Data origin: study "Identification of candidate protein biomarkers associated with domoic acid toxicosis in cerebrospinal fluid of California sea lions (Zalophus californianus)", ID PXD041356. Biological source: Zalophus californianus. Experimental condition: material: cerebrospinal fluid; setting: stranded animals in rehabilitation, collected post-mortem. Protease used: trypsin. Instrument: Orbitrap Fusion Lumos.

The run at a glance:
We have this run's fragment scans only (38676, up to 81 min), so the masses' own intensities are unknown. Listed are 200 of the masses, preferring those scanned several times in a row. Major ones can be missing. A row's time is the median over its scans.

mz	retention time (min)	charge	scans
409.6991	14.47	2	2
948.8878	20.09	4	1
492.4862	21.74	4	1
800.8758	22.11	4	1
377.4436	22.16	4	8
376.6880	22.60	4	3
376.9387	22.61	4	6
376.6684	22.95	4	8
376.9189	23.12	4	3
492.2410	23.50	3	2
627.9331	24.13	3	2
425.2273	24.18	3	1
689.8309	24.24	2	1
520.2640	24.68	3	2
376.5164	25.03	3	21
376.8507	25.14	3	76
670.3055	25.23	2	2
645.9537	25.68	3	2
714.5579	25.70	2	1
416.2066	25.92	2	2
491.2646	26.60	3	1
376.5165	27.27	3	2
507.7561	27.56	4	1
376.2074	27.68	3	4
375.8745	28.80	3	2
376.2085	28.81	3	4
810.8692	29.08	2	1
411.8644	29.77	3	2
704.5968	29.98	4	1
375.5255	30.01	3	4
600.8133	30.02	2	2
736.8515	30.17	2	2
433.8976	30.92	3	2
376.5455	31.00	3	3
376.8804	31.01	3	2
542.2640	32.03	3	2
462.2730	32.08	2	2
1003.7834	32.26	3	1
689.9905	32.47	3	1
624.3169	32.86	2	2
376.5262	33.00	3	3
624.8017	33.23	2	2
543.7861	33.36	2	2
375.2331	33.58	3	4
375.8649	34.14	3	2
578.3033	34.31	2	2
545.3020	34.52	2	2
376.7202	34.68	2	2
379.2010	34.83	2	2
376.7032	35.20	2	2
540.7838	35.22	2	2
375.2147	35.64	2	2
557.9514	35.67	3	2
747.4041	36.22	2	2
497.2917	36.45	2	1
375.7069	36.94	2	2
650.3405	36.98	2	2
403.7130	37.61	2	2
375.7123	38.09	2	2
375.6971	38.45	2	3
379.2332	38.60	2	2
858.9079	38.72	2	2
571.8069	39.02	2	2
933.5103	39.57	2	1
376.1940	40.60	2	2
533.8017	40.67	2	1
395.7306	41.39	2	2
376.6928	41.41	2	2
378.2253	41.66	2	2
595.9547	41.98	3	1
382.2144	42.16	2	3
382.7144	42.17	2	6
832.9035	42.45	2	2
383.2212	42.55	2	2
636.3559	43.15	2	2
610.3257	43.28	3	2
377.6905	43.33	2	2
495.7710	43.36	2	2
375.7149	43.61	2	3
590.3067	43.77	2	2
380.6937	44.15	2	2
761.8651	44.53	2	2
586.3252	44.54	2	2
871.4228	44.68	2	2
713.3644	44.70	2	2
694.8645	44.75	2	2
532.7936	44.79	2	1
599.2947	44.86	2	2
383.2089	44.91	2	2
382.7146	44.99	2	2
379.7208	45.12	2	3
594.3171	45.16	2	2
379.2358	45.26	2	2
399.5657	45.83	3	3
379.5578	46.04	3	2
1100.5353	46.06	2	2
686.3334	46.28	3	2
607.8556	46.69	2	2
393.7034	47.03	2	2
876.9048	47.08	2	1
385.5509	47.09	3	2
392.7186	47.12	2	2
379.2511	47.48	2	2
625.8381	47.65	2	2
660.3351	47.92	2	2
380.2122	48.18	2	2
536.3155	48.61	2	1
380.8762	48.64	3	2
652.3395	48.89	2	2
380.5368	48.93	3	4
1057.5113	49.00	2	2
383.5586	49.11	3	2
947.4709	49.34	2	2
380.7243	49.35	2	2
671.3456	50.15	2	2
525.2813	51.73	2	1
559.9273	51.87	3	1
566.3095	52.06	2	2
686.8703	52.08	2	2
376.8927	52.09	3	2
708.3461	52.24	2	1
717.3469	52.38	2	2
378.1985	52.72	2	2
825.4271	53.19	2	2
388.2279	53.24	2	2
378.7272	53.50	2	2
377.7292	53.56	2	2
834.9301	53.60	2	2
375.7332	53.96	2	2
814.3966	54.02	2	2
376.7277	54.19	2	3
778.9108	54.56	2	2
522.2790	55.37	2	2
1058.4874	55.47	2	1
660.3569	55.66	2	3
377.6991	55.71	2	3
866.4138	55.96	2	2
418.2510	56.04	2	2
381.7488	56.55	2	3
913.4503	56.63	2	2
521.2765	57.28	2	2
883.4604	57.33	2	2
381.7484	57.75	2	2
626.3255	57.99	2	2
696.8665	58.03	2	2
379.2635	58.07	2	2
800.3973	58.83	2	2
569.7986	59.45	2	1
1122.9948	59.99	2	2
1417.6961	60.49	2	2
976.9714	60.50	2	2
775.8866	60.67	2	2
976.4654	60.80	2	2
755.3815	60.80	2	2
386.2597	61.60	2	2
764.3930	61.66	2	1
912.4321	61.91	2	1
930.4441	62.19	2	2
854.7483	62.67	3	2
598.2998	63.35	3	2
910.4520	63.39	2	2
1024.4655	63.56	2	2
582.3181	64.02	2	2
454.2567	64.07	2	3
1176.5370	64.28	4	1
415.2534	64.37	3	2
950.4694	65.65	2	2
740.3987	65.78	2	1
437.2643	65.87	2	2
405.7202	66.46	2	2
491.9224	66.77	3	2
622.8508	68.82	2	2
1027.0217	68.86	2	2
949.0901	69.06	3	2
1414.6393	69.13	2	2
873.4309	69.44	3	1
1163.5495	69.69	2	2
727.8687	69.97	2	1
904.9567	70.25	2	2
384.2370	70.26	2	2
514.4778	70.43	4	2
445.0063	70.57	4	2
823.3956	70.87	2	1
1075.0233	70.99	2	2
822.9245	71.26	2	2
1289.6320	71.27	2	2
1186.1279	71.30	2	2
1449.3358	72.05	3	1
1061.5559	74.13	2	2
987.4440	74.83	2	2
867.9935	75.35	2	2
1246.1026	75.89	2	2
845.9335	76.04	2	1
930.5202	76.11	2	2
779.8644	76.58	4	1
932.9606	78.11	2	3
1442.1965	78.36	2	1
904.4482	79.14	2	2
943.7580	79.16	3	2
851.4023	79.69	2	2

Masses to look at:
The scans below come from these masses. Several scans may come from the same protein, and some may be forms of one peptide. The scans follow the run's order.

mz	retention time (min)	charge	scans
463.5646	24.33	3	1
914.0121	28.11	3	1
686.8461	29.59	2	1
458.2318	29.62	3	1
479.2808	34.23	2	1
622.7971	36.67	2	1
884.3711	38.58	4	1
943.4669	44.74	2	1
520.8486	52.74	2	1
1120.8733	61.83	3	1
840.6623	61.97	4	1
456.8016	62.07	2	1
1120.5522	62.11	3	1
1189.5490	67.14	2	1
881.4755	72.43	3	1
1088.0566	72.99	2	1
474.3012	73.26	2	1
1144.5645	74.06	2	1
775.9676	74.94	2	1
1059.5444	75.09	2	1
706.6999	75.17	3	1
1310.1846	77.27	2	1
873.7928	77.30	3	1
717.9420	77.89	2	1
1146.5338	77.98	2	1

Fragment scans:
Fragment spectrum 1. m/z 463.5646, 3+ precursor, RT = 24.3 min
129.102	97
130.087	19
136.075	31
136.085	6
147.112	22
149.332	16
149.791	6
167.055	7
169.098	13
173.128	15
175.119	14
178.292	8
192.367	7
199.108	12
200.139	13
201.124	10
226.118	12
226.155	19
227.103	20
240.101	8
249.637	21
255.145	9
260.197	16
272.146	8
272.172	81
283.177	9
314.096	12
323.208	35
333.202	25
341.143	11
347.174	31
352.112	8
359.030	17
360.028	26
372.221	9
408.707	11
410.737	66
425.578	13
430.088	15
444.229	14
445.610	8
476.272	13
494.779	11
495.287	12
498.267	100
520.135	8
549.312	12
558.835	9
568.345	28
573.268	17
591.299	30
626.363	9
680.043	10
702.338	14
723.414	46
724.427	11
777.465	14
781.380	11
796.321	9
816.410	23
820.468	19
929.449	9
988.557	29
Putative peptide: KAM(+15.99)PEPQDSELK (0.99)
Annotation: [(129.102, "y1-H2O+"), (130.087, "y1-NH3+"), (147.112, "y1+"), (200.139, "b2+"), (260.197, "y2+"), (283.177, "b3-CH4SO+"), (347.174, "b3+"), (408.707, "y7++"), (444.229, "b4+"), (476.272, "y4+"), (573.268, "b5+"), (591.299, "y5+"), (702.338, "y6-NH3+"), (816.410, "y7+")]

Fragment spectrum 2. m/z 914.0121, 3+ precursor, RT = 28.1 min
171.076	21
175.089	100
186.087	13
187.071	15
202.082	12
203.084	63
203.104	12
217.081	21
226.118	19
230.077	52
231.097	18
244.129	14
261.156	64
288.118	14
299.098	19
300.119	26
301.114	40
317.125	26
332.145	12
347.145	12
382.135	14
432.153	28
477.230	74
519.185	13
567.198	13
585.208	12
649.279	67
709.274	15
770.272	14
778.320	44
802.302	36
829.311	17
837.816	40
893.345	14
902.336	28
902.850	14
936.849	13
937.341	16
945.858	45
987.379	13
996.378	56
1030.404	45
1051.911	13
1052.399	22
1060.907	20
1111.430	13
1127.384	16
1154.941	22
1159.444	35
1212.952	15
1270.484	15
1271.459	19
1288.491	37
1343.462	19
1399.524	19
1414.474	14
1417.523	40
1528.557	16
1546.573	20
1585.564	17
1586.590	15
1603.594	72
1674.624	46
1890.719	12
Putative peptide: MANDSTETSEAGEEEEDHEGDSENK (0.90)
Annotation: [(175.089, "a2+"), (186.087, "AN internal"), (187.071, "GE internal"), (202.082, "ND-CO internal"), (203.084, "b2+"), (203.104, "TE-CO internal"), (217.081, "SE internal"), (230.077, "ND internal"), (231.097, "TE internal"), (244.129, "y2-NH3+"), (261.156, "y2+"), (288.118, "y5-NH3++"), (301.114, "AND internal"), (317.125, "b3+"), (332.145, "TET internal"), (382.135, "EDH internal"), (432.153, "b4+"), (477.230, "y4+"), (519.185, "b5+"), (649.279, "y6+"), (709.274, "y12++"), (778.320, "y7+"), (802.302, "y14++"), (829.311, "y15-NH3++"), (837.816, "y15++"), (893.345, "y16-H2O++"), (902.336, "y16++"), (936.849, "y17-H2O++"), (945.858, "y17++"), (987.379, "y18-H2O++"), (996.378, "y18++"), (1030.404, "y9+"), (1052.399, "y19-NH3++"), (1060.907, "y19++"), (1111.430, "y20++"), (1154.941, "y21++"), (1159.444, "y10+"), (1270.484, "y11-H2O+"), (1271.459, "y11-NH3+"), (1288.491, "y11+"), (1399.524, "y12-H2O+"), (1417.523, "y12+"), (1528.557, "y13-H2O+"), (1546.573, "y13+"), (1585.564, "y14-H2O+"), (1603.594, "y14+"), (1674.624, "y15+"), (1890.719, "y17+")]

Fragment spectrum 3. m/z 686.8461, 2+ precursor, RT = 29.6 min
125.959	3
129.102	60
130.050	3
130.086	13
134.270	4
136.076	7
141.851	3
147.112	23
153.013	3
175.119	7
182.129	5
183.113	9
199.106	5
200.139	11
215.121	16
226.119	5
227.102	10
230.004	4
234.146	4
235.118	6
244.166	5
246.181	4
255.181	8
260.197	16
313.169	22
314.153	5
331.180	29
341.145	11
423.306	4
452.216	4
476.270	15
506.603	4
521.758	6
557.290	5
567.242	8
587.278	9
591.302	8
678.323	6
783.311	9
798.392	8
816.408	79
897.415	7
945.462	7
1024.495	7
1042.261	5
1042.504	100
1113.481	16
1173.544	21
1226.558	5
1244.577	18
Relative to scan 1, this peptide measures about 15.99 Da lighter. The peaks in common include scan 1's b2+, y1+, y2+, y4+, y5+ and y7+. Shifted by that mass: that scan's b3+ to 331.180.
Putative peptide: KAMPEPQDSELK (0.99)
Annotation: [(129.102, "y1-H2O+"), (130.086, "y1-NH3+"), (147.112, "y1+"), (182.129, "b2-H2O+"), (183.113, "b2-NH3+"), (199.106, "PE-CO internal"), (200.139, "b2+"), (226.119, "PQ internal"), (227.102, "PE internal"), (260.197, "y2+"), (313.169, "b3-H2O+"), (314.153, "b3-NH3+"), (331.180, "b3+"), (341.145, "PQD internal"), (452.216, "PEPQ internal"), (476.270, "y4+"), (521.758, "y9++"), (567.242, "PEPQD internal"), (587.278, "y10++"), (591.302, "y5+"), (678.323, "p-NH3++"), (798.392, "y7-H2O+"), (816.408, "y7+"), (897.415, "b8+"), (945.462, "y8+"), (1024.495, "y9-H2O+"), (1042.504, "y9+"), (1113.481, "b10+"), (1173.544, "y10+"), (1226.558, "b11+"), (1244.577, "y11+")]

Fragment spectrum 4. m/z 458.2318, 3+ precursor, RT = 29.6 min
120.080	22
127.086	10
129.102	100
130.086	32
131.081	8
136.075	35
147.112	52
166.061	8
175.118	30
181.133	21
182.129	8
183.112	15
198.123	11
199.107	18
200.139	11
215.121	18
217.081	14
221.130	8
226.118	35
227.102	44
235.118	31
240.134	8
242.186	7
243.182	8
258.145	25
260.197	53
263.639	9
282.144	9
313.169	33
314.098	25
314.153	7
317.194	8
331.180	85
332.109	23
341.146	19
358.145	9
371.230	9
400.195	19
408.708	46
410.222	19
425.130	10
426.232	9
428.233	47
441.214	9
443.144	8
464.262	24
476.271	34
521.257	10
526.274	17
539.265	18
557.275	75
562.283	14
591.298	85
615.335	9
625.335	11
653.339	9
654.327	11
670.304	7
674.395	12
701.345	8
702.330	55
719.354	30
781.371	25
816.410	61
Same neutral mass as scan 3, at another charge and at about the same time. Shared peaks include scan 3's b2+, b3+, y1+, y2+, y4+, y5+ and y7+.
Putative peptide: KAMPEPQDSELK (0.99)
Annotation: [(129.102, "y1-H2O+"), (130.086, "y1-NH3+"), (147.112, "y1+"), (182.129, "b2-H2O+"), (183.112, "b2-NH3+"), (198.123, "PQ-CO internal"), (199.107, "PE-CO internal"), (200.139, "b2+"), (217.081, "SE internal"), (226.118, "PQ internal"), (227.102, "PE internal"), (242.186, "y2-H2O+"), (260.197, "y2+"), (313.169, "b3-H2O+"), (314.098, "DSE-H2O internal"), (314.153, "b3-NH3+"), (331.180, "b3+"), (332.109, "DSE internal"), (341.146, "PQD internal"), (358.145, "MPE internal"), (371.230, "y3-H2O+"), (400.195, "y7-NH3++"), (408.708, "y7++"), (410.222, "b4-H2O+"), (428.233, "b4+"), (476.271, "y4+"), (539.265, "b5-H2O+"), (557.275, "b5+"), (591.298, "y5+"), (654.327, "b6+"), (670.304, "PQDSEL internal"), (701.345, "y6-H2O+"), (702.330, "y6-NH3+"), (719.354, "y6+"), (816.410, "y7+")]

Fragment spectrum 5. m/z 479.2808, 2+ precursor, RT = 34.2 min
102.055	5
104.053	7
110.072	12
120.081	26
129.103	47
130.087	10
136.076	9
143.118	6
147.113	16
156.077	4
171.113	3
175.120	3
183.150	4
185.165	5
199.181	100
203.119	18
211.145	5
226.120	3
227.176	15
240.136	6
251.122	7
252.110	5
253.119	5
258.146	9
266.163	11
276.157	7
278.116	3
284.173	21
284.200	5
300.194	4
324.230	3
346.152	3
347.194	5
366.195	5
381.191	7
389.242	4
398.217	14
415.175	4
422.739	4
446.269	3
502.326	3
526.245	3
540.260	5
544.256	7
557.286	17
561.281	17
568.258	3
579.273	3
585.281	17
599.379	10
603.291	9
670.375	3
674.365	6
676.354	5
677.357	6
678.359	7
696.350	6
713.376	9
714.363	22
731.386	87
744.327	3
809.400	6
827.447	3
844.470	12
Putative peptide: LIGLYNHK (0.99)
Annotation: [(110.072, "imm. H"), (129.103, "y1-H2O+"), (130.087, "y1-NH3+"), (136.076, "imm. Y"), (143.118, "IG-CO internal"), (147.113, "y1+"), (171.113, "IG internal"), (199.181, "a2+"), (227.176, "b2+"), (252.110, "NH internal"), (266.163, "y2-H2O+"), (278.116, "YN internal"), (284.173, "y2+"), (284.200, "b3+"), (366.195, "y6++"), (381.191, "y3-NH3+"), (398.217, "y3+"), (415.175, "YNH internal"), (422.739, "y7++"), (544.256, "y4-NH3+"), (561.281, "y4+"), (674.365, "y5+"), (714.363, "y6-NH3+"), (731.386, "y6+"), (827.447, "y7-NH3+"), (844.470, "y7+")]

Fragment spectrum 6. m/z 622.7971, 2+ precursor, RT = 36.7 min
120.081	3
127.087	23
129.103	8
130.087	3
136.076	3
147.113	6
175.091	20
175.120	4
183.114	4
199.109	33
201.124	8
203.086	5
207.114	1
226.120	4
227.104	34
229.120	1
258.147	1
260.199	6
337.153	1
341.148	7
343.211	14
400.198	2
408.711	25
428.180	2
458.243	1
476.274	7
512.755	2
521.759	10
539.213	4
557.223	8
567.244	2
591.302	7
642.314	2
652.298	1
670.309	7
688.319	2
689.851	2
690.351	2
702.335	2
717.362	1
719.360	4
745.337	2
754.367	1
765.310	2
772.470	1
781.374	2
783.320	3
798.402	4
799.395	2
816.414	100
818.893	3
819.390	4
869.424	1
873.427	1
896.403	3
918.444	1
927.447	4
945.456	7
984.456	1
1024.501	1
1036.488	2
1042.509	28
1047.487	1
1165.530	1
Against scan 4, the neutral mass is about 128.09 Da lighter. Recurring here: scan 4's y1+, y2+, y4+, y5+, y6+, y7+ and y7++. Shifted by that mass: scan 4's b3+ to 203.086 (b2+ here).
Putative peptide: AMPEPQDSELK (0.99)
Annotation: [(129.103, "y1-H2O+"), (130.087, "y1-NH3+"), (147.113, "y1+"), (175.091, "a2+"), (199.109, "PE-CO internal"), (203.086, "b2+"), (226.120, "PQ internal"), (227.104, "PE internal"), (260.199, "y2+"), (341.148, "PQD internal"), (400.198, "y7-NH3++"), (408.711, "y7++"), (428.180, "PQDS internal"), (476.274, "y4+"), (512.755, "y9-H2O++"), (521.759, "y9++"), (557.223, "PQDSE internal"), (567.244, "PEPQD internal"), (591.302, "y5+"), (670.309, "PQDSEL internal"), (702.335, "y6-NH3+"), (719.360, "y6+"), (798.402, "y7-H2O+"), (799.395, "y7-NH3+"), (816.414, "y7+"), (927.447, "y8-H2O+"), (945.456, "y8+"), (1024.501, "y9-H2O+"), (1042.509, "y9+")]

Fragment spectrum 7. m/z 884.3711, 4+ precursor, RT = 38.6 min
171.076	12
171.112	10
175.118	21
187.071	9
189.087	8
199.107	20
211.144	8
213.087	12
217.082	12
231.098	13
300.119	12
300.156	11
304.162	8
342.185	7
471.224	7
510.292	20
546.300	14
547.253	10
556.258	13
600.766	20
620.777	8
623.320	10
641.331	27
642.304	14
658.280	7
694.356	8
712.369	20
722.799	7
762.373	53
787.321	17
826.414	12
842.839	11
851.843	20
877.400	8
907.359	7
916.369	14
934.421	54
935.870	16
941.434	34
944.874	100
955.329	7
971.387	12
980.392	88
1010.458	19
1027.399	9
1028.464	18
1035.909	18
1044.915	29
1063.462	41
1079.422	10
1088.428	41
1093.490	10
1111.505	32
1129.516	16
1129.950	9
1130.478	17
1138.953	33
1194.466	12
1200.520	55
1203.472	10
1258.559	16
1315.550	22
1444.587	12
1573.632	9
Putative peptide: TPTPLMANDSTETSEAGEEEEDHEGDSENKER (0.90) / PTTPLMANDSTETSEAGEEEEDHEGDSENKER (0.10)
Annotation for the leading candidate: [(171.076, "ST-H2O internal"), (171.112, "a2+"), (175.118, "y1+"), (187.071, "GE internal"), (189.087, "ST internal"), (199.107, "b2+"), (211.144, "PL internal"), (213.087, "TE-H2O internal"), (217.082, "SE internal"), (231.098, "TE internal"), (300.156, "b3+"), (304.162, "y2+"), (342.185, "PLM internal"), (510.292, "b5+"), (546.300, "y4+"), (600.766, "y10++"), (623.320, "b6-H2O+"), (641.331, "b6+"), (658.280, "y11++"), (694.356, "b7-H2O+"), (712.369, "b7+"), (722.799, "y12++"), (762.373, "y6+"), (787.321, "y13++"), (826.414, "b8+"), (842.839, "y14-H2O++"), (851.843, "y14++"), (877.400, "y7+"), (907.359, "y15-H2O++"), (916.369, "y15++"), (934.421, "y8+"), (935.870, "y16-H2O++"), (941.434, "b9+"), (944.874, "y16++"), (971.387, "y17-H2O++"), (980.392, "y17++"), (1010.458, "b10-H2O+"), (1028.464, "b10+"), (1035.909, "y18-H2O++"), (1044.915, "y18++"), (1063.462, "y9+"), (1079.422, "y19-H2O++"), (1088.428, "y19++"), (1111.505, "b11-H2O+"), (1129.516, "b11+"), (1129.950, "y20-H2O++"), (1138.953, "y20++"), (1194.466, "y21-H2O++"), (1200.520, "y10+"), (1203.472, "y21++"), (1258.559, "b12+"), (1315.550, "y11+"), (1444.587, "y12+"), (1573.632, "y13+")]

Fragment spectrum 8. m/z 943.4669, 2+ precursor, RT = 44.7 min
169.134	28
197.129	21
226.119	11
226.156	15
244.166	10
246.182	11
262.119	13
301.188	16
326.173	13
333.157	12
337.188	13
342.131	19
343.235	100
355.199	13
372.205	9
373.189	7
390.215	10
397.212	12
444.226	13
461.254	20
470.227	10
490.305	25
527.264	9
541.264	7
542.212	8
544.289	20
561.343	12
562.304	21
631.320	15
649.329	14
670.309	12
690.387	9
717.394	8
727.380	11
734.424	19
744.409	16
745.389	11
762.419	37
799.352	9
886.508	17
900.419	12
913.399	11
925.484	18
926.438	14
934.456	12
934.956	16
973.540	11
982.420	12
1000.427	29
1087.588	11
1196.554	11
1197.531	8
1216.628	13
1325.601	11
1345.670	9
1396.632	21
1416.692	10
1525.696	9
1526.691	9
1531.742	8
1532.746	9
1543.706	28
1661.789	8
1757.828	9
Putative peptide: KPEDAEENSPVEAFPVK (0.99)
Annotation: [(169.134, "PV-CO internal"), (197.129, "PV internal"), (226.156, "b2+"), (246.182, "y2+"), (326.173, "PVE internal"), (337.188, "b3-H2O+"), (342.131, "PED internal"), (343.235, "y3+"), (355.199, "b3+"), (397.212, "PVEA internal"), (470.227, "b4+"), (490.305, "y4+"), (541.264, "b5+"), (542.212, "PEDAE internal"), (561.343, "y5+"), (670.309, "b6+"), (690.387, "y6+"), (799.352, "b7+"), (886.508, "y8+"), (913.399, "b8+"), (934.456, "p-H2O++"), (934.956, "p-NH3++"), (973.540, "y9+"), (982.420, "b9-H2O+"), (1000.427, "b9+"), (1087.588, "y10+"), (1196.554, "b11+"), (1216.628, "y11+"), (1325.601, "b12+"), (1345.670, "y12+"), (1396.632, "b13+"), (1525.696, "b14-H2O+"), (1526.691, "b14-H2O+ iso1"), (1531.742, "y14+"), (1532.746, "y14+ iso1"), (1543.706, "b14+"), (1757.828, "y16+")]

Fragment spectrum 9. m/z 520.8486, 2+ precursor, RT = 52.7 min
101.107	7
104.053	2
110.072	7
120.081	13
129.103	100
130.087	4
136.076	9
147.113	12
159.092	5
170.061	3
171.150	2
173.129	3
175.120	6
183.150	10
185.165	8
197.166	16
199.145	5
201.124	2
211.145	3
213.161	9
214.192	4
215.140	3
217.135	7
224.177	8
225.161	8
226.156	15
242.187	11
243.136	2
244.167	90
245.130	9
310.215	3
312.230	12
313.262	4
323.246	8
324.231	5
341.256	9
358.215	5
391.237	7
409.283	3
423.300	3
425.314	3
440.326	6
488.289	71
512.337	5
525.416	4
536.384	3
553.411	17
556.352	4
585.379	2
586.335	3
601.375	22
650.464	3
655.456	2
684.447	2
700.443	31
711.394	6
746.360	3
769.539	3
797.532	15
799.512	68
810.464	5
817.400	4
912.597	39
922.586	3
Putative peptide: KLVVLPFPK (0.99)
Annotation: [(101.107, "a1+"), (120.081, "imm. F"), (129.103, "y1-H2O+"), (130.087, "y1-NH3+"), (147.113, "y1+"), (171.150, "VV-CO internal"), (183.150, "LP-CO internal"), (185.165, "LV-CO internal"), (199.145, "VV internal"), (211.145, "LP internal"), (213.161, "LV internal"), (214.192, "a2+"), (217.135, "PF-CO internal"), (224.177, "b2-H2O+"), (225.161, "b2-NH3+"), (226.156, "y2-H2O+"), (242.187, "b2+"), (244.167, "y2+"), (245.130, "PF internal"), (310.215, "VLP internal"), (312.230, "LVV internal"), (313.262, "a3+"), (323.246, "b3-H2O+"), (324.231, "b3-NH3+"), (341.256, "b3+"), (358.215, "LPF internal"), (391.237, "y3+"), (409.283, "VVLP internal"), (423.300, "b4-NH3+"), (425.314, "LVVL internal"), (440.326, "b4+"), (488.289, "y4+"), (512.337, "p-NH3++"), (525.416, "a5+"), (536.384, "b5-NH3+"), (553.411, "b5+"), (601.375, "y5+"), (650.464, "b6+"), (700.443, "y6+"), (769.539, "a7+"), (797.532, "b7+"), (799.512, "y7+"), (912.597, "y8+")]

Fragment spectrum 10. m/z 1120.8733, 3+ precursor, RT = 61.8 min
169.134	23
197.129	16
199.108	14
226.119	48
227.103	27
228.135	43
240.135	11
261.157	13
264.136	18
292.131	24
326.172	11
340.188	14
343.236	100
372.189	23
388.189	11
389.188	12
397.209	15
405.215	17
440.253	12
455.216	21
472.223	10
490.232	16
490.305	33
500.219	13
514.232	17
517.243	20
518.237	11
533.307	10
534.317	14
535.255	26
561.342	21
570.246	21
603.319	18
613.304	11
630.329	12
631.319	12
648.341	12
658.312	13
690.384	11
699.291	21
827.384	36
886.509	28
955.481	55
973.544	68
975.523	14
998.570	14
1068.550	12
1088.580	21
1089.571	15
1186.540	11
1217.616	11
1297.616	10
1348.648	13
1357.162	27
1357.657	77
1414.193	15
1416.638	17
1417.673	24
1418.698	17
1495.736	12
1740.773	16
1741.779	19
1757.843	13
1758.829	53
Against scan 8, this peptide measures about 1474.68 Da heavier. Recurring here: scan 8's y3+, y4+, y5+, y6+, y8+ and y9+.
Putative peptide: GSVQYLPELDDEKKPEDAEEN(+0.98)SPVEAFPVK (0.90)
Annotation: [(169.134, "PV-CO internal"), (197.129, "PV internal"), (199.108, "PE-CO internal"), (226.119, "b3-H2O+"), (227.103, "PE internal"), (228.135, "VQ internal"), (264.136, "QY-CO internal"), (292.131, "QY internal"), (326.172, "PVE internal"), (340.188, "LPE internal"), (343.236, "y3+"), (372.189, "b4+"), (397.209, "PVEA internal"), (405.215, "QYL internal"), (455.216, "PELD internal"), (490.305, "y4+"), (517.243, "b5-H2O+"), (518.237, "b5-NH3+"), (535.255, "b5+"), (561.342, "y5+"), (570.246, "PELDD internal"), (630.329, "b6-H2O+"), (631.319, "b6-NH3+"), (648.341, "b6+"), (690.384, "y6+"), (699.291, "PELDDE internal"), (886.509, "y8+"), (973.544, "y9+"), (1088.580, "y10+"), (1217.616, "y11+"), (1348.648, "y24-NH3++"), (1357.162, "y24++"), (1357.657, "y24++ iso1"), (1417.673, "y13+"), (1741.779, "y16-NH3+"), (1758.829, "y16+")]

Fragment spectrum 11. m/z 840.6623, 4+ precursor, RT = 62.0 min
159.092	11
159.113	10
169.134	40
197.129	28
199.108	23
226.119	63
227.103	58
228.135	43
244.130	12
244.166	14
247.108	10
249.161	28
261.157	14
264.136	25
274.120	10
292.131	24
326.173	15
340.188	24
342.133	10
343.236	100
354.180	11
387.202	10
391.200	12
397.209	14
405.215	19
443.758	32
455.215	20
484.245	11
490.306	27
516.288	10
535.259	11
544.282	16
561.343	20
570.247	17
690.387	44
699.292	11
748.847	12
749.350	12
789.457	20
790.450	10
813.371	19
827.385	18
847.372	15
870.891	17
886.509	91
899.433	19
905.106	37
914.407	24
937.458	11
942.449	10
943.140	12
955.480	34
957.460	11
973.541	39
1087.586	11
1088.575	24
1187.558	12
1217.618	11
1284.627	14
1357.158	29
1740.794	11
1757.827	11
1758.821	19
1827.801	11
Compared with scan 10, the neutral mass is about 0.98 Da lighter. Shared peaks include scan 10's b5+, y3+, y4+, y5+, y6+, y8+ and y9+. Moved by the same mass: that scan's y10+ to 1087.586, y16+ to 1757.827.
Putative peptide: GSVQYLPELDDEKKPEDAEENSPVEAFPVK (0.90)
Annotation: [(226.119, "b3-H2O+"), (244.130, "b3+"), (326.173, "PVE internal"), (340.188, "LPE internal"), (342.133, "PED internal"), (343.236, "y3+"), (354.180, "b4-H2O+"), (391.200, "VQY internal"), (397.209, "PVEA internal"), (405.215, "QYL internal"), (443.758, "y8++"), (455.215, "PELD internal"), (490.306, "y4+"), (535.259, "b5+"), (544.282, "PVEAF internal"), (561.343, "y5+"), (570.247, "PELDD internal"), (690.387, "y6+"), (699.292, "PELDDE internal"), (789.457, "y7+"), (886.509, "y8+"), (957.460, "b26+++"), (973.541, "y9+"), (1087.586, "y10+"), (1740.794, "y16-NH3+"), (1757.827, "y16+"), (1758.821, "y16+ iso1")]

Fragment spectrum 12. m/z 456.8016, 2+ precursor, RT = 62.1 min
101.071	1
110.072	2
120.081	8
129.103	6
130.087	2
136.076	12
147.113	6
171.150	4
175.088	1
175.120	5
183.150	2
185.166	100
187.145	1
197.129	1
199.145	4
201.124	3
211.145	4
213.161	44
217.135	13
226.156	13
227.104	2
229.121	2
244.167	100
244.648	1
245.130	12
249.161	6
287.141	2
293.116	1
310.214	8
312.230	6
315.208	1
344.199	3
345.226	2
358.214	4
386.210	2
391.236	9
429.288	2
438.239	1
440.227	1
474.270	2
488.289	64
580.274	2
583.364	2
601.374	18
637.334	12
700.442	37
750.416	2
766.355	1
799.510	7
Against scan 9, the neutral mass is about 128.09 Da lighter. Recurring here: scan 9's y1+, y2+, y3+, y4+, y5+, y6+ and y7+. Shifted by that mass: scan 9's b3+ to 213.161 (b2+ here), b4+ to 312.230 (b3+ here).
Putative peptide: LVVLPFPK (0.99)
Annotation: [(120.081, "imm. F"), (129.103, "y1-H2O+"), (130.087, "y1-NH3+"), (147.113, "y1+"), (171.150, "VV-CO internal"), (183.150, "LP-CO internal"), (185.166, "a2+"), (199.145, "VV internal"), (211.145, "LP internal"), (213.161, "b2+"), (217.135, "PF-CO internal"), (226.156, "y2-H2O+"), (244.167, "y2+"), (244.648, "y4++"), (245.130, "PF internal"), (310.214, "VLP internal"), (312.230, "b3+"), (358.214, "LPF internal"), (391.236, "y3+"), (488.289, "y4+"), (601.374, "y5+"), (700.442, "y6+"), (799.510, "y7+")]

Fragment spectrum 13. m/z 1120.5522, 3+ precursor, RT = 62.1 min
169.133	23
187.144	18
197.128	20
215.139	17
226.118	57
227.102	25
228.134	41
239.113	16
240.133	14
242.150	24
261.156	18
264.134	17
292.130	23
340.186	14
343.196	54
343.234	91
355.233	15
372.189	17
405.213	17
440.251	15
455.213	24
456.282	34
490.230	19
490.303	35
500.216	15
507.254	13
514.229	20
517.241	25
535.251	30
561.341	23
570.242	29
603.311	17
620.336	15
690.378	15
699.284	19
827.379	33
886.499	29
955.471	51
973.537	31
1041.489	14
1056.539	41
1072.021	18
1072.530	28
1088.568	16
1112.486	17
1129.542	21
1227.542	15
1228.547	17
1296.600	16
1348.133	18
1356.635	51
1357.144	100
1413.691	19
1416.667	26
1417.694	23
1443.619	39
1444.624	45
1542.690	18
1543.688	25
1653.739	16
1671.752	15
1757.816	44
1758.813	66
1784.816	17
Same neutral mass as scan 11, at another charge and at about the same time. The peaks in common include scan 11's b5+, y3+, y4+, y5+, y6+, y8+, y9+ and y16+.
Putative peptide: GSVQYLPELDDEKKPEDAEENSPVEAFPVK (0.90)
Annotation: [(226.118, "b3-H2O+"), (340.186, "LPE internal"), (343.234, "y3+"), (372.189, "b4+"), (405.213, "QYL internal"), (455.213, "PELD internal"), (490.303, "y4+"), (507.254, "a5+"), (517.241, "b5-H2O+"), (535.251, "b5+"), (561.341, "y5+"), (570.242, "PELDD internal"), (690.378, "y6+"), (699.284, "PELDDE internal"), (886.499, "y8+"), (973.537, "y9+"), (1072.021, "y19++"), (1072.530, "y28+++"), (1129.542, "y20++"), (1228.547, "b22-H2O++"), (1348.133, "y24-NH3++"), (1356.635, "y24++"), (1357.144, "y24++ iso1"), (1757.816, "y16+"), (1758.813, "y16+ iso1")]

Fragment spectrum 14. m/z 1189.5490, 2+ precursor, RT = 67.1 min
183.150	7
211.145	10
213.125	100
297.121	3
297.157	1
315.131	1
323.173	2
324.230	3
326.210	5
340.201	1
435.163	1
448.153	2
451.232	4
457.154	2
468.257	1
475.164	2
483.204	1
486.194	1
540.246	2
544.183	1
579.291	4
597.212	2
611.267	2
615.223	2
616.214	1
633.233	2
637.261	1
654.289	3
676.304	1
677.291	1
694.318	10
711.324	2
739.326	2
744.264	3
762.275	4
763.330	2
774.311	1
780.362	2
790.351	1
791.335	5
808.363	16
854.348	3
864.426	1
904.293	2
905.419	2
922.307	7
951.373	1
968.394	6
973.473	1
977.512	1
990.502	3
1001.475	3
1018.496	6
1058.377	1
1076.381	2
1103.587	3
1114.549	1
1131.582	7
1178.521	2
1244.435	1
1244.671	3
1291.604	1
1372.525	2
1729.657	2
Putative peptide: EGQC(+57.02)SAEC(+57.02)PGPAQQDNPLILPP (0.90)
Annotation: [(183.150, "PL-CO internal"), (211.145, "PL internal"), (213.125, "y2+"), (297.121, "b3-H2O+"), (297.157, "PAQ internal"), (315.131, "b3+"), (323.173, "PGPA internal"), (324.230, "PLI internal"), (326.210, "y3+"), (448.153, "C(+57.02)SAE internal"), (451.232, "PGPAQ internal"), (457.154, "b4-H2O+"), (475.164, "b4+"), (486.194, "QQDN internal"), (540.246, "PAQQD internal"), (544.183, "b5-H2O+"), (579.291, "PGPAQQ internal"), (615.223, "b6-H2O+"), (633.233, "b6+"), (654.289, "PAQQDN internal"), (744.264, "b7-H2O+"), (762.275, "b7+"), (904.293, "b8-H2O+"), (922.307, "b8+"), (1058.377, "b10-H2O+"), (1076.381, "b10+"), (1372.525, "b13+"), (1729.657, "b16+")]

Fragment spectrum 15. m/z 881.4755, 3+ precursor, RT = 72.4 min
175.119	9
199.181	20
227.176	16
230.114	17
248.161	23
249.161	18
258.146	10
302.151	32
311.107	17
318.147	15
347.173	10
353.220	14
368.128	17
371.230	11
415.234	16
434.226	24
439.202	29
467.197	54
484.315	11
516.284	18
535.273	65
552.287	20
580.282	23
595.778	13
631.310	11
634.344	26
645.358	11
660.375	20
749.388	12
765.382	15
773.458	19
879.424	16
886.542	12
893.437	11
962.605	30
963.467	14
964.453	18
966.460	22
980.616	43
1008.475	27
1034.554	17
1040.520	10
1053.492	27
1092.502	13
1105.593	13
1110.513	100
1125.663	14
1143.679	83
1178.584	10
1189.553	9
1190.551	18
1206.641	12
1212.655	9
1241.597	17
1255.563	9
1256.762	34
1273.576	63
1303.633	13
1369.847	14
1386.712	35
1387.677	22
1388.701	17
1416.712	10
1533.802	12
Putative peptide: GLSLLKPLGTYILYGSSNMVTGETK (0.99)
Annotation: [(199.181, "LL-CO internal"), (227.176, "LL internal"), (248.161, "y2+"), (258.146, "b3+"), (353.220, "b4-H2O+"), (371.230, "b4+"), (434.226, "y4+"), (484.315, "b5+"), (535.273, "y5+"), (634.344, "y6+"), (645.358, "PLGTYI internal"), (765.382, "y7+"), (879.424, "y8+"), (962.605, "b10-H2O+"), (966.460, "y9+"), (980.616, "b10+"), (1053.492, "y10+"), (1092.502, "y11-H2O+"), (1110.513, "y11+"), (1125.663, "b11-H2O+"), (1143.679, "b11+"), (1255.563, "y12-H2O+"), (1256.762, "b12+"), (1273.576, "y12+"), (1369.847, "b13+")]

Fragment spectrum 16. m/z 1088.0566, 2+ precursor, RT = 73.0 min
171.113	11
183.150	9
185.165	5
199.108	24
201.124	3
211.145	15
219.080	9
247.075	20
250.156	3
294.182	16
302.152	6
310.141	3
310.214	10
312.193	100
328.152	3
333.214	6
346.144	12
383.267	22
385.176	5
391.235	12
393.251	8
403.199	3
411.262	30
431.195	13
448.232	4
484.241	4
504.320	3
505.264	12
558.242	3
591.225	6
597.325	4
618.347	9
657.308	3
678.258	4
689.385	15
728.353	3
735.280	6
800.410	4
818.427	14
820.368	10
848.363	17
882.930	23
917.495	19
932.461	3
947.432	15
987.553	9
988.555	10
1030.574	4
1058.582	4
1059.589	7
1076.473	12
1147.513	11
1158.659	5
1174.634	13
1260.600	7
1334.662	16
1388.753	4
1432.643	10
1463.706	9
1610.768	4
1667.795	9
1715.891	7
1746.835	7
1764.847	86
Putative peptide: TPLVPGFEC(+57.02)SGIVEALGDSVK (0.99)
Annotation: [(171.113, "a2+"), (183.150, "PL-CO internal"), (199.108, "b2+"), (211.145, "PL internal"), (294.182, "b3-H2O+"), (302.152, "PGF internal"), (310.214, "PLV internal"), (312.193, "b3+"), (333.214, "y3+"), (383.267, "a4+"), (393.251, "b4-H2O+"), (411.262, "b4+"), (431.195, "PGFE internal"), (505.264, "y5+"), (591.225, "PGFEC(+57.02) internal"), (618.347, "y6+"), (678.258, "PGFEC(+57.02)S internal"), (689.385, "y7+"), (800.410, "y8-H2O+"), (818.427, "y8+"), (882.930, "y17++"), (917.495, "y9+"), (932.461, "y18++"), (1030.574, "y10+"), (1174.634, "y12+"), (1334.662, "y13+"), (1463.706, "y14+"), (1610.768, "y15+"), (1667.795, "y16+"), (1746.835, "y17-H2O+"), (1764.847, "y17+")]

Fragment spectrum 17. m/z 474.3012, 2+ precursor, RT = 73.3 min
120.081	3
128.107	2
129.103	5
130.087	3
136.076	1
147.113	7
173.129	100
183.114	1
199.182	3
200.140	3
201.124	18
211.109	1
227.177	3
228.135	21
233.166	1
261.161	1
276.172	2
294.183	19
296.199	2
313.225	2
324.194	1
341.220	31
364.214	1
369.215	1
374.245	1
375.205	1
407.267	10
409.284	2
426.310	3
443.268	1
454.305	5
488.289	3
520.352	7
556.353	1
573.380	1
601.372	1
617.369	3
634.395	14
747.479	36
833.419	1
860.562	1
Putative peptide: SLLNLLFK (0.99)
Annotation: [(120.081, "imm. F"), (129.103, "y1-H2O+"), (130.087, "y1-NH3+"), (147.113, "y1+"), (173.129, "a2+"), (183.114, "b2-H2O+"), (199.182, "LL-CO internal"), (200.140, "LN-CO internal"), (201.124, "b2+"), (227.177, "LL internal"), (228.135, "LN internal"), (233.166, "LF-CO internal"), (261.161, "LF internal"), (276.172, "y2-H2O+"), (294.183, "y2+"), (296.199, "b3-H2O+"), (341.220, "LLN internal"), (374.245, "y6++"), (407.267, "y3+"), (454.305, "LLNL internal"), (488.289, "NLLF internal"), (520.352, "y4+"), (617.369, "y5-NH3+"), (634.395, "y5+"), (747.479, "y6+"), (860.562, "y7+")]

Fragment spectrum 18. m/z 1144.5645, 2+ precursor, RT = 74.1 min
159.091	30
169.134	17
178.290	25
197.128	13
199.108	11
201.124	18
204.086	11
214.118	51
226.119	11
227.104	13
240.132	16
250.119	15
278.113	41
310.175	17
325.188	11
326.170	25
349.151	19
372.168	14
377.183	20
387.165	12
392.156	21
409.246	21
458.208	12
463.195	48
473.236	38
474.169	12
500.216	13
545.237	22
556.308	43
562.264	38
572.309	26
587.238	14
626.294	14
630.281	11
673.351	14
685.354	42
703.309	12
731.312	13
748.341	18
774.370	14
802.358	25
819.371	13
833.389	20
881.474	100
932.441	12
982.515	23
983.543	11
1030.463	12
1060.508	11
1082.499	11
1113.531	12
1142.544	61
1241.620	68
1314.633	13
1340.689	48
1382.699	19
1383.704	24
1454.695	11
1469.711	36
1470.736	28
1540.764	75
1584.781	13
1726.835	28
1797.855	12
Putative peptide: VNYNAWAEVVC(+57.02)TPVEFVYK (0.99)
Annotation: [(159.091, "imm. W"), (169.134, "PV-CO internal"), (197.128, "PV internal"), (199.108, "TP internal"), (214.118, "b2+"), (250.119, "NY-CO internal"), (278.113, "NY internal"), (310.175, "y2+"), (326.170, "PVE internal"), (349.151, "YNA internal"), (372.168, "NAW internal"), (377.183, "b3+"), (387.165, "WAE internal"), (392.156, "NYN internal"), (409.246, "y3+"), (458.208, "VC(+57.02)TP internal"), (463.195, "NYNA internal"), (473.236, "PVEF internal"), (545.237, "b5-NH3+"), (556.308, "y4+"), (562.264, "b5+"), (572.309, "PVEFV internal"), (685.354, "y5+"), (731.312, "b6-NH3+"), (748.341, "b6+"), (802.358, "b7-NH3+"), (819.371, "b7+"), (881.474, "y7+"), (982.515, "y8+"), (1030.463, "b9-NH3+"), (1142.544, "y9+"), (1241.620, "y10+"), (1340.689, "y11+"), (1469.711, "y12+"), (1540.764, "y13+"), (1726.835, "y14+"), (1797.855, "y15+")]

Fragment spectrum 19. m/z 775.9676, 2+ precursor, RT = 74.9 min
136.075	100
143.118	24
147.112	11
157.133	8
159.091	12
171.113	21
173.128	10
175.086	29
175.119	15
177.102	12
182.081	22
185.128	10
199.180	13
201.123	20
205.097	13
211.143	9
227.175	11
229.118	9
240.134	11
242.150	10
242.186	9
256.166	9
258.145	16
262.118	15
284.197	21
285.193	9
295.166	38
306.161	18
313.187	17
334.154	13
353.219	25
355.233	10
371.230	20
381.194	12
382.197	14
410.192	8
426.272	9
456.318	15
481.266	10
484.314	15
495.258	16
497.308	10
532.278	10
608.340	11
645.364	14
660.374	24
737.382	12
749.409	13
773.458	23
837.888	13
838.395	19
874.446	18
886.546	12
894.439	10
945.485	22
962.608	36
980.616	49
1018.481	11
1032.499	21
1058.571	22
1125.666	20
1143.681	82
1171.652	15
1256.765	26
Relative to scan 15, this peptide measures about 1091.48 Da lighter. Shared peaks include scan 15's b3+, b4+, b5+, b10+, b11+ and b12+.
Putative peptide: GLSLLKPLGTYILY (0.99)
Annotation: [(136.075, "imm. Y"), (143.118, "a2+"), (171.113, "b2+"), (173.128, "LS-CO internal"), (182.081, "y1+"), (199.180, "LL-CO internal"), (201.123, "LS internal"), (211.143, "PL internal"), (227.175, "LL internal"), (240.134, "b3-H2O+"), (242.186, "LK internal"), (258.145, "b3+"), (295.166, "y2+"), (353.219, "b4-H2O+"), (355.233, "b7++"), (371.230, "b4+"), (456.318, "a5+"), (484.314, "b5+"), (532.278, "PLGTY internal"), (645.364, "PLGTYI internal"), (962.608, "b10-H2O+"), (980.616, "b10+"), (1125.666, "b11-H2O+"), (1143.681, "b11+"), (1256.765, "b12+")]

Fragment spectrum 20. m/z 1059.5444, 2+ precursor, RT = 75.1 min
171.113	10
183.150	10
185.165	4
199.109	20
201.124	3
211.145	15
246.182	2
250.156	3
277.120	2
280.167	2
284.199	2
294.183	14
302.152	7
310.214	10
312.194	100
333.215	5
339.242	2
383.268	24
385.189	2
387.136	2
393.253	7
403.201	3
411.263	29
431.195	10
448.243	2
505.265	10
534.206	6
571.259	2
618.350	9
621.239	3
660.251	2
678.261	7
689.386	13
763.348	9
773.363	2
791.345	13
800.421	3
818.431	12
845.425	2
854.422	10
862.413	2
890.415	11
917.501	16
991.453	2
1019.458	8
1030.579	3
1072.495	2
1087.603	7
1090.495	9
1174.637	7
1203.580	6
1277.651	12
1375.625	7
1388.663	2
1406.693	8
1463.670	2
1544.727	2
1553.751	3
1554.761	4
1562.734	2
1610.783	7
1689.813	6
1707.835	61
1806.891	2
Compared with scan 16, this peptide measures about 57.02 Da lighter. The peaks in common include scan 16's y3+, y5+, y6+, y7+, y8+, y9+, y10+ and y12+. Shifted by that mass: that scan's y13+ to 1277.651, y14+ to 1406.693, y15+ to 1553.751, y16+ to 1610.783, y17+ to 1707.835.
Putative peptide: TPLVPGFECSGIVEALGDSVK (0.99)
Annotation: [(171.113, "a2+"), (183.150, "PL-CO internal"), (199.109, "b2+"), (211.145, "PL internal"), (246.182, "y2+"), (277.120, "FE internal"), (284.199, "a3+"), (294.183, "b3-H2O+"), (302.152, "PGF internal"), (310.214, "PLV internal"), (312.194, "b3+"), (333.215, "y3+"), (383.268, "a4+"), (393.253, "b4-H2O+"), (411.263, "b4+"), (431.195, "PGFE internal"), (448.243, "y4+"), (505.265, "y5+"), (534.206, "PGFEC internal"), (618.350, "y6+"), (621.239, "PGFECS internal"), (689.386, "y7+"), (800.421, "y8-H2O+"), (818.431, "y8+"), (854.422, "y17++"), (917.501, "y9+"), (1030.579, "y10+"), (1087.603, "y11+"), (1174.637, "y12+"), (1277.651, "y13+"), (1406.693, "y14+"), (1553.751, "y15+"), (1554.761, "y15+ iso1"), (1610.783, "y16+"), (1689.813, "y17-H2O+"), (1707.835, "y17+"), (1806.891, "y18+")]

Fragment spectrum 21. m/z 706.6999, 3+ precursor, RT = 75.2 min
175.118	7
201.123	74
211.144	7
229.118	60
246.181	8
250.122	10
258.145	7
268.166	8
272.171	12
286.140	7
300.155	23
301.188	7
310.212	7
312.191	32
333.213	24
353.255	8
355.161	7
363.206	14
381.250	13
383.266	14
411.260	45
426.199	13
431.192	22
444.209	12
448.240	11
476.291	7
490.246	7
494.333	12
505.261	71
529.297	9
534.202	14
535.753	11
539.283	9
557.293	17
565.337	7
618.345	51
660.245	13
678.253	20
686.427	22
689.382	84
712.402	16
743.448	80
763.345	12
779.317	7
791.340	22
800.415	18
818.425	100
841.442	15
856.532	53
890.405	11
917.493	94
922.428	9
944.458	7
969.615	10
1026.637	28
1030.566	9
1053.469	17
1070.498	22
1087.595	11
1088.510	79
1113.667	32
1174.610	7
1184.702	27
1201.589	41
Same neutral mass as scan 20, at another charge and at about the same time. Shared peaks include scan 20's y3+, y4+, y5+, y6+, y7+, y8+, y9+ and y11+.
Putative peptide: TPLVPGFECSGIVEALGDSVK (0.99)
Annotation: [(201.123, "VE-CO internal"), (211.144, "PL internal"), (229.118, "VE internal"), (246.181, "y2+"), (258.145, "SGI internal"), (286.140, "LGD internal"), (300.155, "VEA internal"), (310.212, "PLV internal"), (312.191, "b3+"), (333.213, "y3+"), (383.266, "a4+"), (411.260, "b4+"), (431.192, "PGFE internal"), (448.240, "y4+"), (505.261, "y5+"), (534.202, "PGFEC internal"), (565.337, "b6+"), (618.345, "y6+"), (689.382, "y7+"), (712.402, "b7+"), (800.415, "y8-H2O+"), (818.425, "y8+"), (841.442, "b8+"), (917.493, "y9+"), (944.458, "b9+"), (1070.498, "b11-H2O+"), (1087.595, "y11+"), (1088.510, "b11+"), (1201.589, "b12+")]

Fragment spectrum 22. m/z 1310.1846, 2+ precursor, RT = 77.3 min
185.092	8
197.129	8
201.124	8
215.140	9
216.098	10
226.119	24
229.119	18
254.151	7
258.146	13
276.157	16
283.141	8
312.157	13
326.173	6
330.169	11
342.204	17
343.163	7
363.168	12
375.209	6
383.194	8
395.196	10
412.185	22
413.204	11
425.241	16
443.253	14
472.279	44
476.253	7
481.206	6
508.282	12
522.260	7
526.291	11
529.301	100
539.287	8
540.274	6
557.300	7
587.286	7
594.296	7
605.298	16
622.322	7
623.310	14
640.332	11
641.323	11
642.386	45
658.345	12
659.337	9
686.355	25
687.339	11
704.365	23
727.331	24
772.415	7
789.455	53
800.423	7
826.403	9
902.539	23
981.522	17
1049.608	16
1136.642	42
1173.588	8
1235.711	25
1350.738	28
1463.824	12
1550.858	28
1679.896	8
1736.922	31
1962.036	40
Putative peptide: LDLTTNPQGESLDVSFLFLGPVEK (0.98)
Annotation: [(197.129, "PV internal"), (201.124, "a2+"), (215.140, "LT internal"), (216.098, "TN internal"), (226.119, "PQ internal"), (229.119, "b2+"), (254.151, "GPV internal"), (258.146, "y2-H2O+"), (276.157, "y2+"), (283.141, "PQG internal"), (312.157, "DLT-H2O internal"), (326.173, "PVE internal"), (330.169, "DLT internal"), (342.204, "b3+"), (383.194, "GPVE internal"), (412.185, "PQGE internal"), (425.241, "b4-H2O+"), (443.253, "b4+"), (472.279, "y4+"), (526.291, "b5-H2O+"), (529.301, "y5+"), (640.332, "b6-H2O+"), (641.323, "b6-NH3+"), (642.386, "y6+"), (658.345, "b6+"), (789.455, "y7+"), (902.539, "y8+"), (981.522, "y18++"), (1049.608, "y9+"), (1136.642, "y10+"), (1235.711, "y11+"), (1350.738, "y12+"), (1463.824, "y13+"), (1550.858, "y14+"), (1679.896, "y15+"), (1736.922, "y16+"), (1962.036, "y18+")]

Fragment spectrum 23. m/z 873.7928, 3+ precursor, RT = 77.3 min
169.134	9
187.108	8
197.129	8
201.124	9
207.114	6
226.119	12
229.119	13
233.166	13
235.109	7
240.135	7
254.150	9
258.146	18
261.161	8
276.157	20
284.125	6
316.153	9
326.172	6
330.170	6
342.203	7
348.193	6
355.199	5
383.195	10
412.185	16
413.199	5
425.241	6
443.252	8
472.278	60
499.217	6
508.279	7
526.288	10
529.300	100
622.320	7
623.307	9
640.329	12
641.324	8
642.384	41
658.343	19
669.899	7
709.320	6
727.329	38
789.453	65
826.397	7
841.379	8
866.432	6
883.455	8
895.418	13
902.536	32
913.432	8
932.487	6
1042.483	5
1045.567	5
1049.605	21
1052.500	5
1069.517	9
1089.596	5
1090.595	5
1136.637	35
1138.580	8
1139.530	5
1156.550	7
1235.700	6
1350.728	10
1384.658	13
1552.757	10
The same neutral mass as scan 22, in a different charge state and at about the same time. The peaks in common include that scan's y5+, y6+, y7+, y8+, y9+, y10+, y11+ and y12+.
Putative peptide: LDLTTNPQGESLDVSFLFLGPVEK (0.99)
Annotation: [(169.134, "PV-CO internal"), (187.108, "VS internal"), (197.129, "PV internal"), (201.124, "a2+"), (207.114, "SF-CO internal"), (226.119, "PQ internal"), (229.119, "b2+"), (233.166, "FL-CO internal"), (235.109, "SF internal"), (254.150, "GPV internal"), (258.146, "y2-H2O+"), (261.161, "FL internal"), (276.157, "y2+"), (316.153, "SLD internal"), (326.172, "PVE internal"), (330.170, "DLT internal"), (342.203, "b3+"), (348.193, "SFL internal"), (383.195, "GPVE internal"), (412.185, "PQGE internal"), (425.241, "b4-H2O+"), (443.252, "b4+"), (472.278, "y4+"), (499.217, "PQGES internal"), (526.288, "b5-H2O+"), (529.300, "y5+"), (640.329, "b6-H2O+"), (642.384, "y6+"), (658.343, "b6+"), (789.453, "y7+"), (866.432, "b8-NH3+"), (883.455, "b8+"), (902.536, "y8+"), (1049.605, "y9+"), (1052.500, "b10-NH3+"), (1069.517, "b10+"), (1136.637, "y10+"), (1139.530, "b11-NH3+"), (1156.550, "b11+"), (1235.700, "y11+"), (1350.728, "y12+"), (1384.658, "b13+"), (1552.757, "b15-H2O+")]

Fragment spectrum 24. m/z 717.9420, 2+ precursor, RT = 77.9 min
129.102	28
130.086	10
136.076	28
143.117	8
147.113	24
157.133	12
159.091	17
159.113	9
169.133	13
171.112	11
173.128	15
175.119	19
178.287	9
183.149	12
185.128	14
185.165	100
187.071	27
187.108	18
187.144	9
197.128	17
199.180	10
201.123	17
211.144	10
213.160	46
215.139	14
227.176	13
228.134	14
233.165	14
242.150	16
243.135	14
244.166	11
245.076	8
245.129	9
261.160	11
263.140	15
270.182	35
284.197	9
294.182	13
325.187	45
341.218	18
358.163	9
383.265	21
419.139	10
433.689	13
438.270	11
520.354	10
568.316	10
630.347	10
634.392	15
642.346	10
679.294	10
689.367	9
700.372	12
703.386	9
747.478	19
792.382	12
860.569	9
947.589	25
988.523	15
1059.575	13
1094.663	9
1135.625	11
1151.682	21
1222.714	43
Relative to scan 17, the neutral mass is about 487.28 Da heavier. Recurring here: scan 17's y1+, y2+, y4+, y5+, y6+ and y7+.
Putative peptide: VIAGFSLLNLLFK (0.99)
Annotation: [(129.102, "y1-H2O+"), (130.086, "y1-NH3+"), (147.113, "y1+"), (185.165, "a2+"), (213.160, "b2+"), (242.150, "IAG internal"), (284.197, "b3+"), (294.182, "y2+"), (341.218, "b4+"), (520.354, "y4+"), (634.392, "y5+"), (747.478, "y6+"), (860.569, "y7+"), (947.589, "y8+"), (1094.663, "y9+"), (1151.682, "y10+"), (1222.714, "y11+")]

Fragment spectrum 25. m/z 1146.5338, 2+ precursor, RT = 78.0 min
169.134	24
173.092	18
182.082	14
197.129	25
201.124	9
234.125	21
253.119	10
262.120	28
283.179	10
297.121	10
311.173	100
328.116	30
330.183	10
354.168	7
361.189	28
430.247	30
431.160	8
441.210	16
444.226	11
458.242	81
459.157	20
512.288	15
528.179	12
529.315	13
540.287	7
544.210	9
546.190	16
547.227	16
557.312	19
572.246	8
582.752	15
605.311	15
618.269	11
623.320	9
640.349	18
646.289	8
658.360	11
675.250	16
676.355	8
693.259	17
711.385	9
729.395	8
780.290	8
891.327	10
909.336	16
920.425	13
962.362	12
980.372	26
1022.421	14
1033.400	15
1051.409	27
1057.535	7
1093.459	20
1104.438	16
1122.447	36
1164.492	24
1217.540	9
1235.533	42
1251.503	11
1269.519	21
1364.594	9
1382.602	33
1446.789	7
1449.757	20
Putative peptide: IPDDMSFSEAAAFPVNFVTAY (0.90)
Annotation: [(182.082, "y1+"), (253.119, "y2+"), (354.168, "y3+"), (572.246, "b5+"), (1022.421, "b9+"), (1057.535, "y9+"), (1093.459, "b10+"), (1164.492, "b11+"), (1235.533, "b12+"), (1364.594, "b13-H2O+"), (1382.602, "b13+")]

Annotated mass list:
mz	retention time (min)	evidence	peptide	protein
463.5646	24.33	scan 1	KAM(+15.99)PEPQDSELK	VAT1L
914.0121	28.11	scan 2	MANDSTETSEAGEEEEDHEGDSENK	VAT1L
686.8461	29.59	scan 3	KAMPEPQDSELK	VAT1L
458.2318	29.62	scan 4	KAMPEPQDSELK	VAT1L
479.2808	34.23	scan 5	LIGLYNHK	VAT1L
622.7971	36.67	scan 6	AMPEPQDSELK	VAT1L
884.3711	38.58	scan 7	TPTPLMANDSTETSEAGEEEEDHEGDSENKER	VAT1L
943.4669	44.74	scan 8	KPEDAEENSPVEAFPVK	FETUB
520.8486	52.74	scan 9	KLVVLPFPK	FETUB
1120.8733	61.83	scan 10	GSVQYLPELDDEKKPEDAEEN(+0.98)SPVEAFPVK	FETUB
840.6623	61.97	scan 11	GSVQYLPELDDEKKPEDAEENSPVEAFPVK	FETUB
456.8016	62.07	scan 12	LVVLPFPK	FETUB
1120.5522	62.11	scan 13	GSVQYLPELDDEKKPEDAEENSPVEAFPVK	FETUB
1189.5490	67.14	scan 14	EGQC(+57.02)SAEC(+57.02)PGPAQQDNPLILPP	FETUB
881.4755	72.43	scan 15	GLSLLKPLGTYILYGSSNMVTGETK	VAT1L
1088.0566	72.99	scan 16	TPLVPGFEC(+57.02)SGIVEALGDSVK	VAT1L
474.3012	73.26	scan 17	SLLNLLFK	VAT1L
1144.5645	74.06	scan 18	VNYNAWAEVVC(+57.02)TPVEFVYK	VAT1L
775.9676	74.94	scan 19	GLSLLKPLGTYILY	VAT1L
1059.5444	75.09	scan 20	TPLVPGFECSGIVEALGDSVK	VAT1L
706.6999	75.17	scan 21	TPLVPGFECSGIVEALGDSVK	VAT1L
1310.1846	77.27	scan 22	LDLTTNPQGESLDVSFLFLGPVEK	FETUB
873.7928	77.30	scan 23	LDLTTNPQGESLDVSFLFLGPVEK	FETUB
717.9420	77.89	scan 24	VIAGFSLLNLLFK	VAT1L
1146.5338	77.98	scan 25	IPDDMSFSEAAAFPVNFVTAY	VAT1L

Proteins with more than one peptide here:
- Scans 1, 2, 3, 4, 5, 6, 7, 15, 16, 17, 18, 19, 20, 21, 24 and 25: 12 peptides of Synaptic vesicle membrane protein VAT-1 homolog-like (VAT1L, A0A6J2F5T5). These scans cover residues 60-71, 97-117, 129-168, 261-285, 311-323, 337-344 and 382-413 of its 418 residues.
- Scans 8, 9, 10, 11, 12, 13, 14, 22 and 23: 6 peptides of Fetuin-B (FETUB, A0A6J2CI66). These scans cover residues 300-384 of its 384 residues.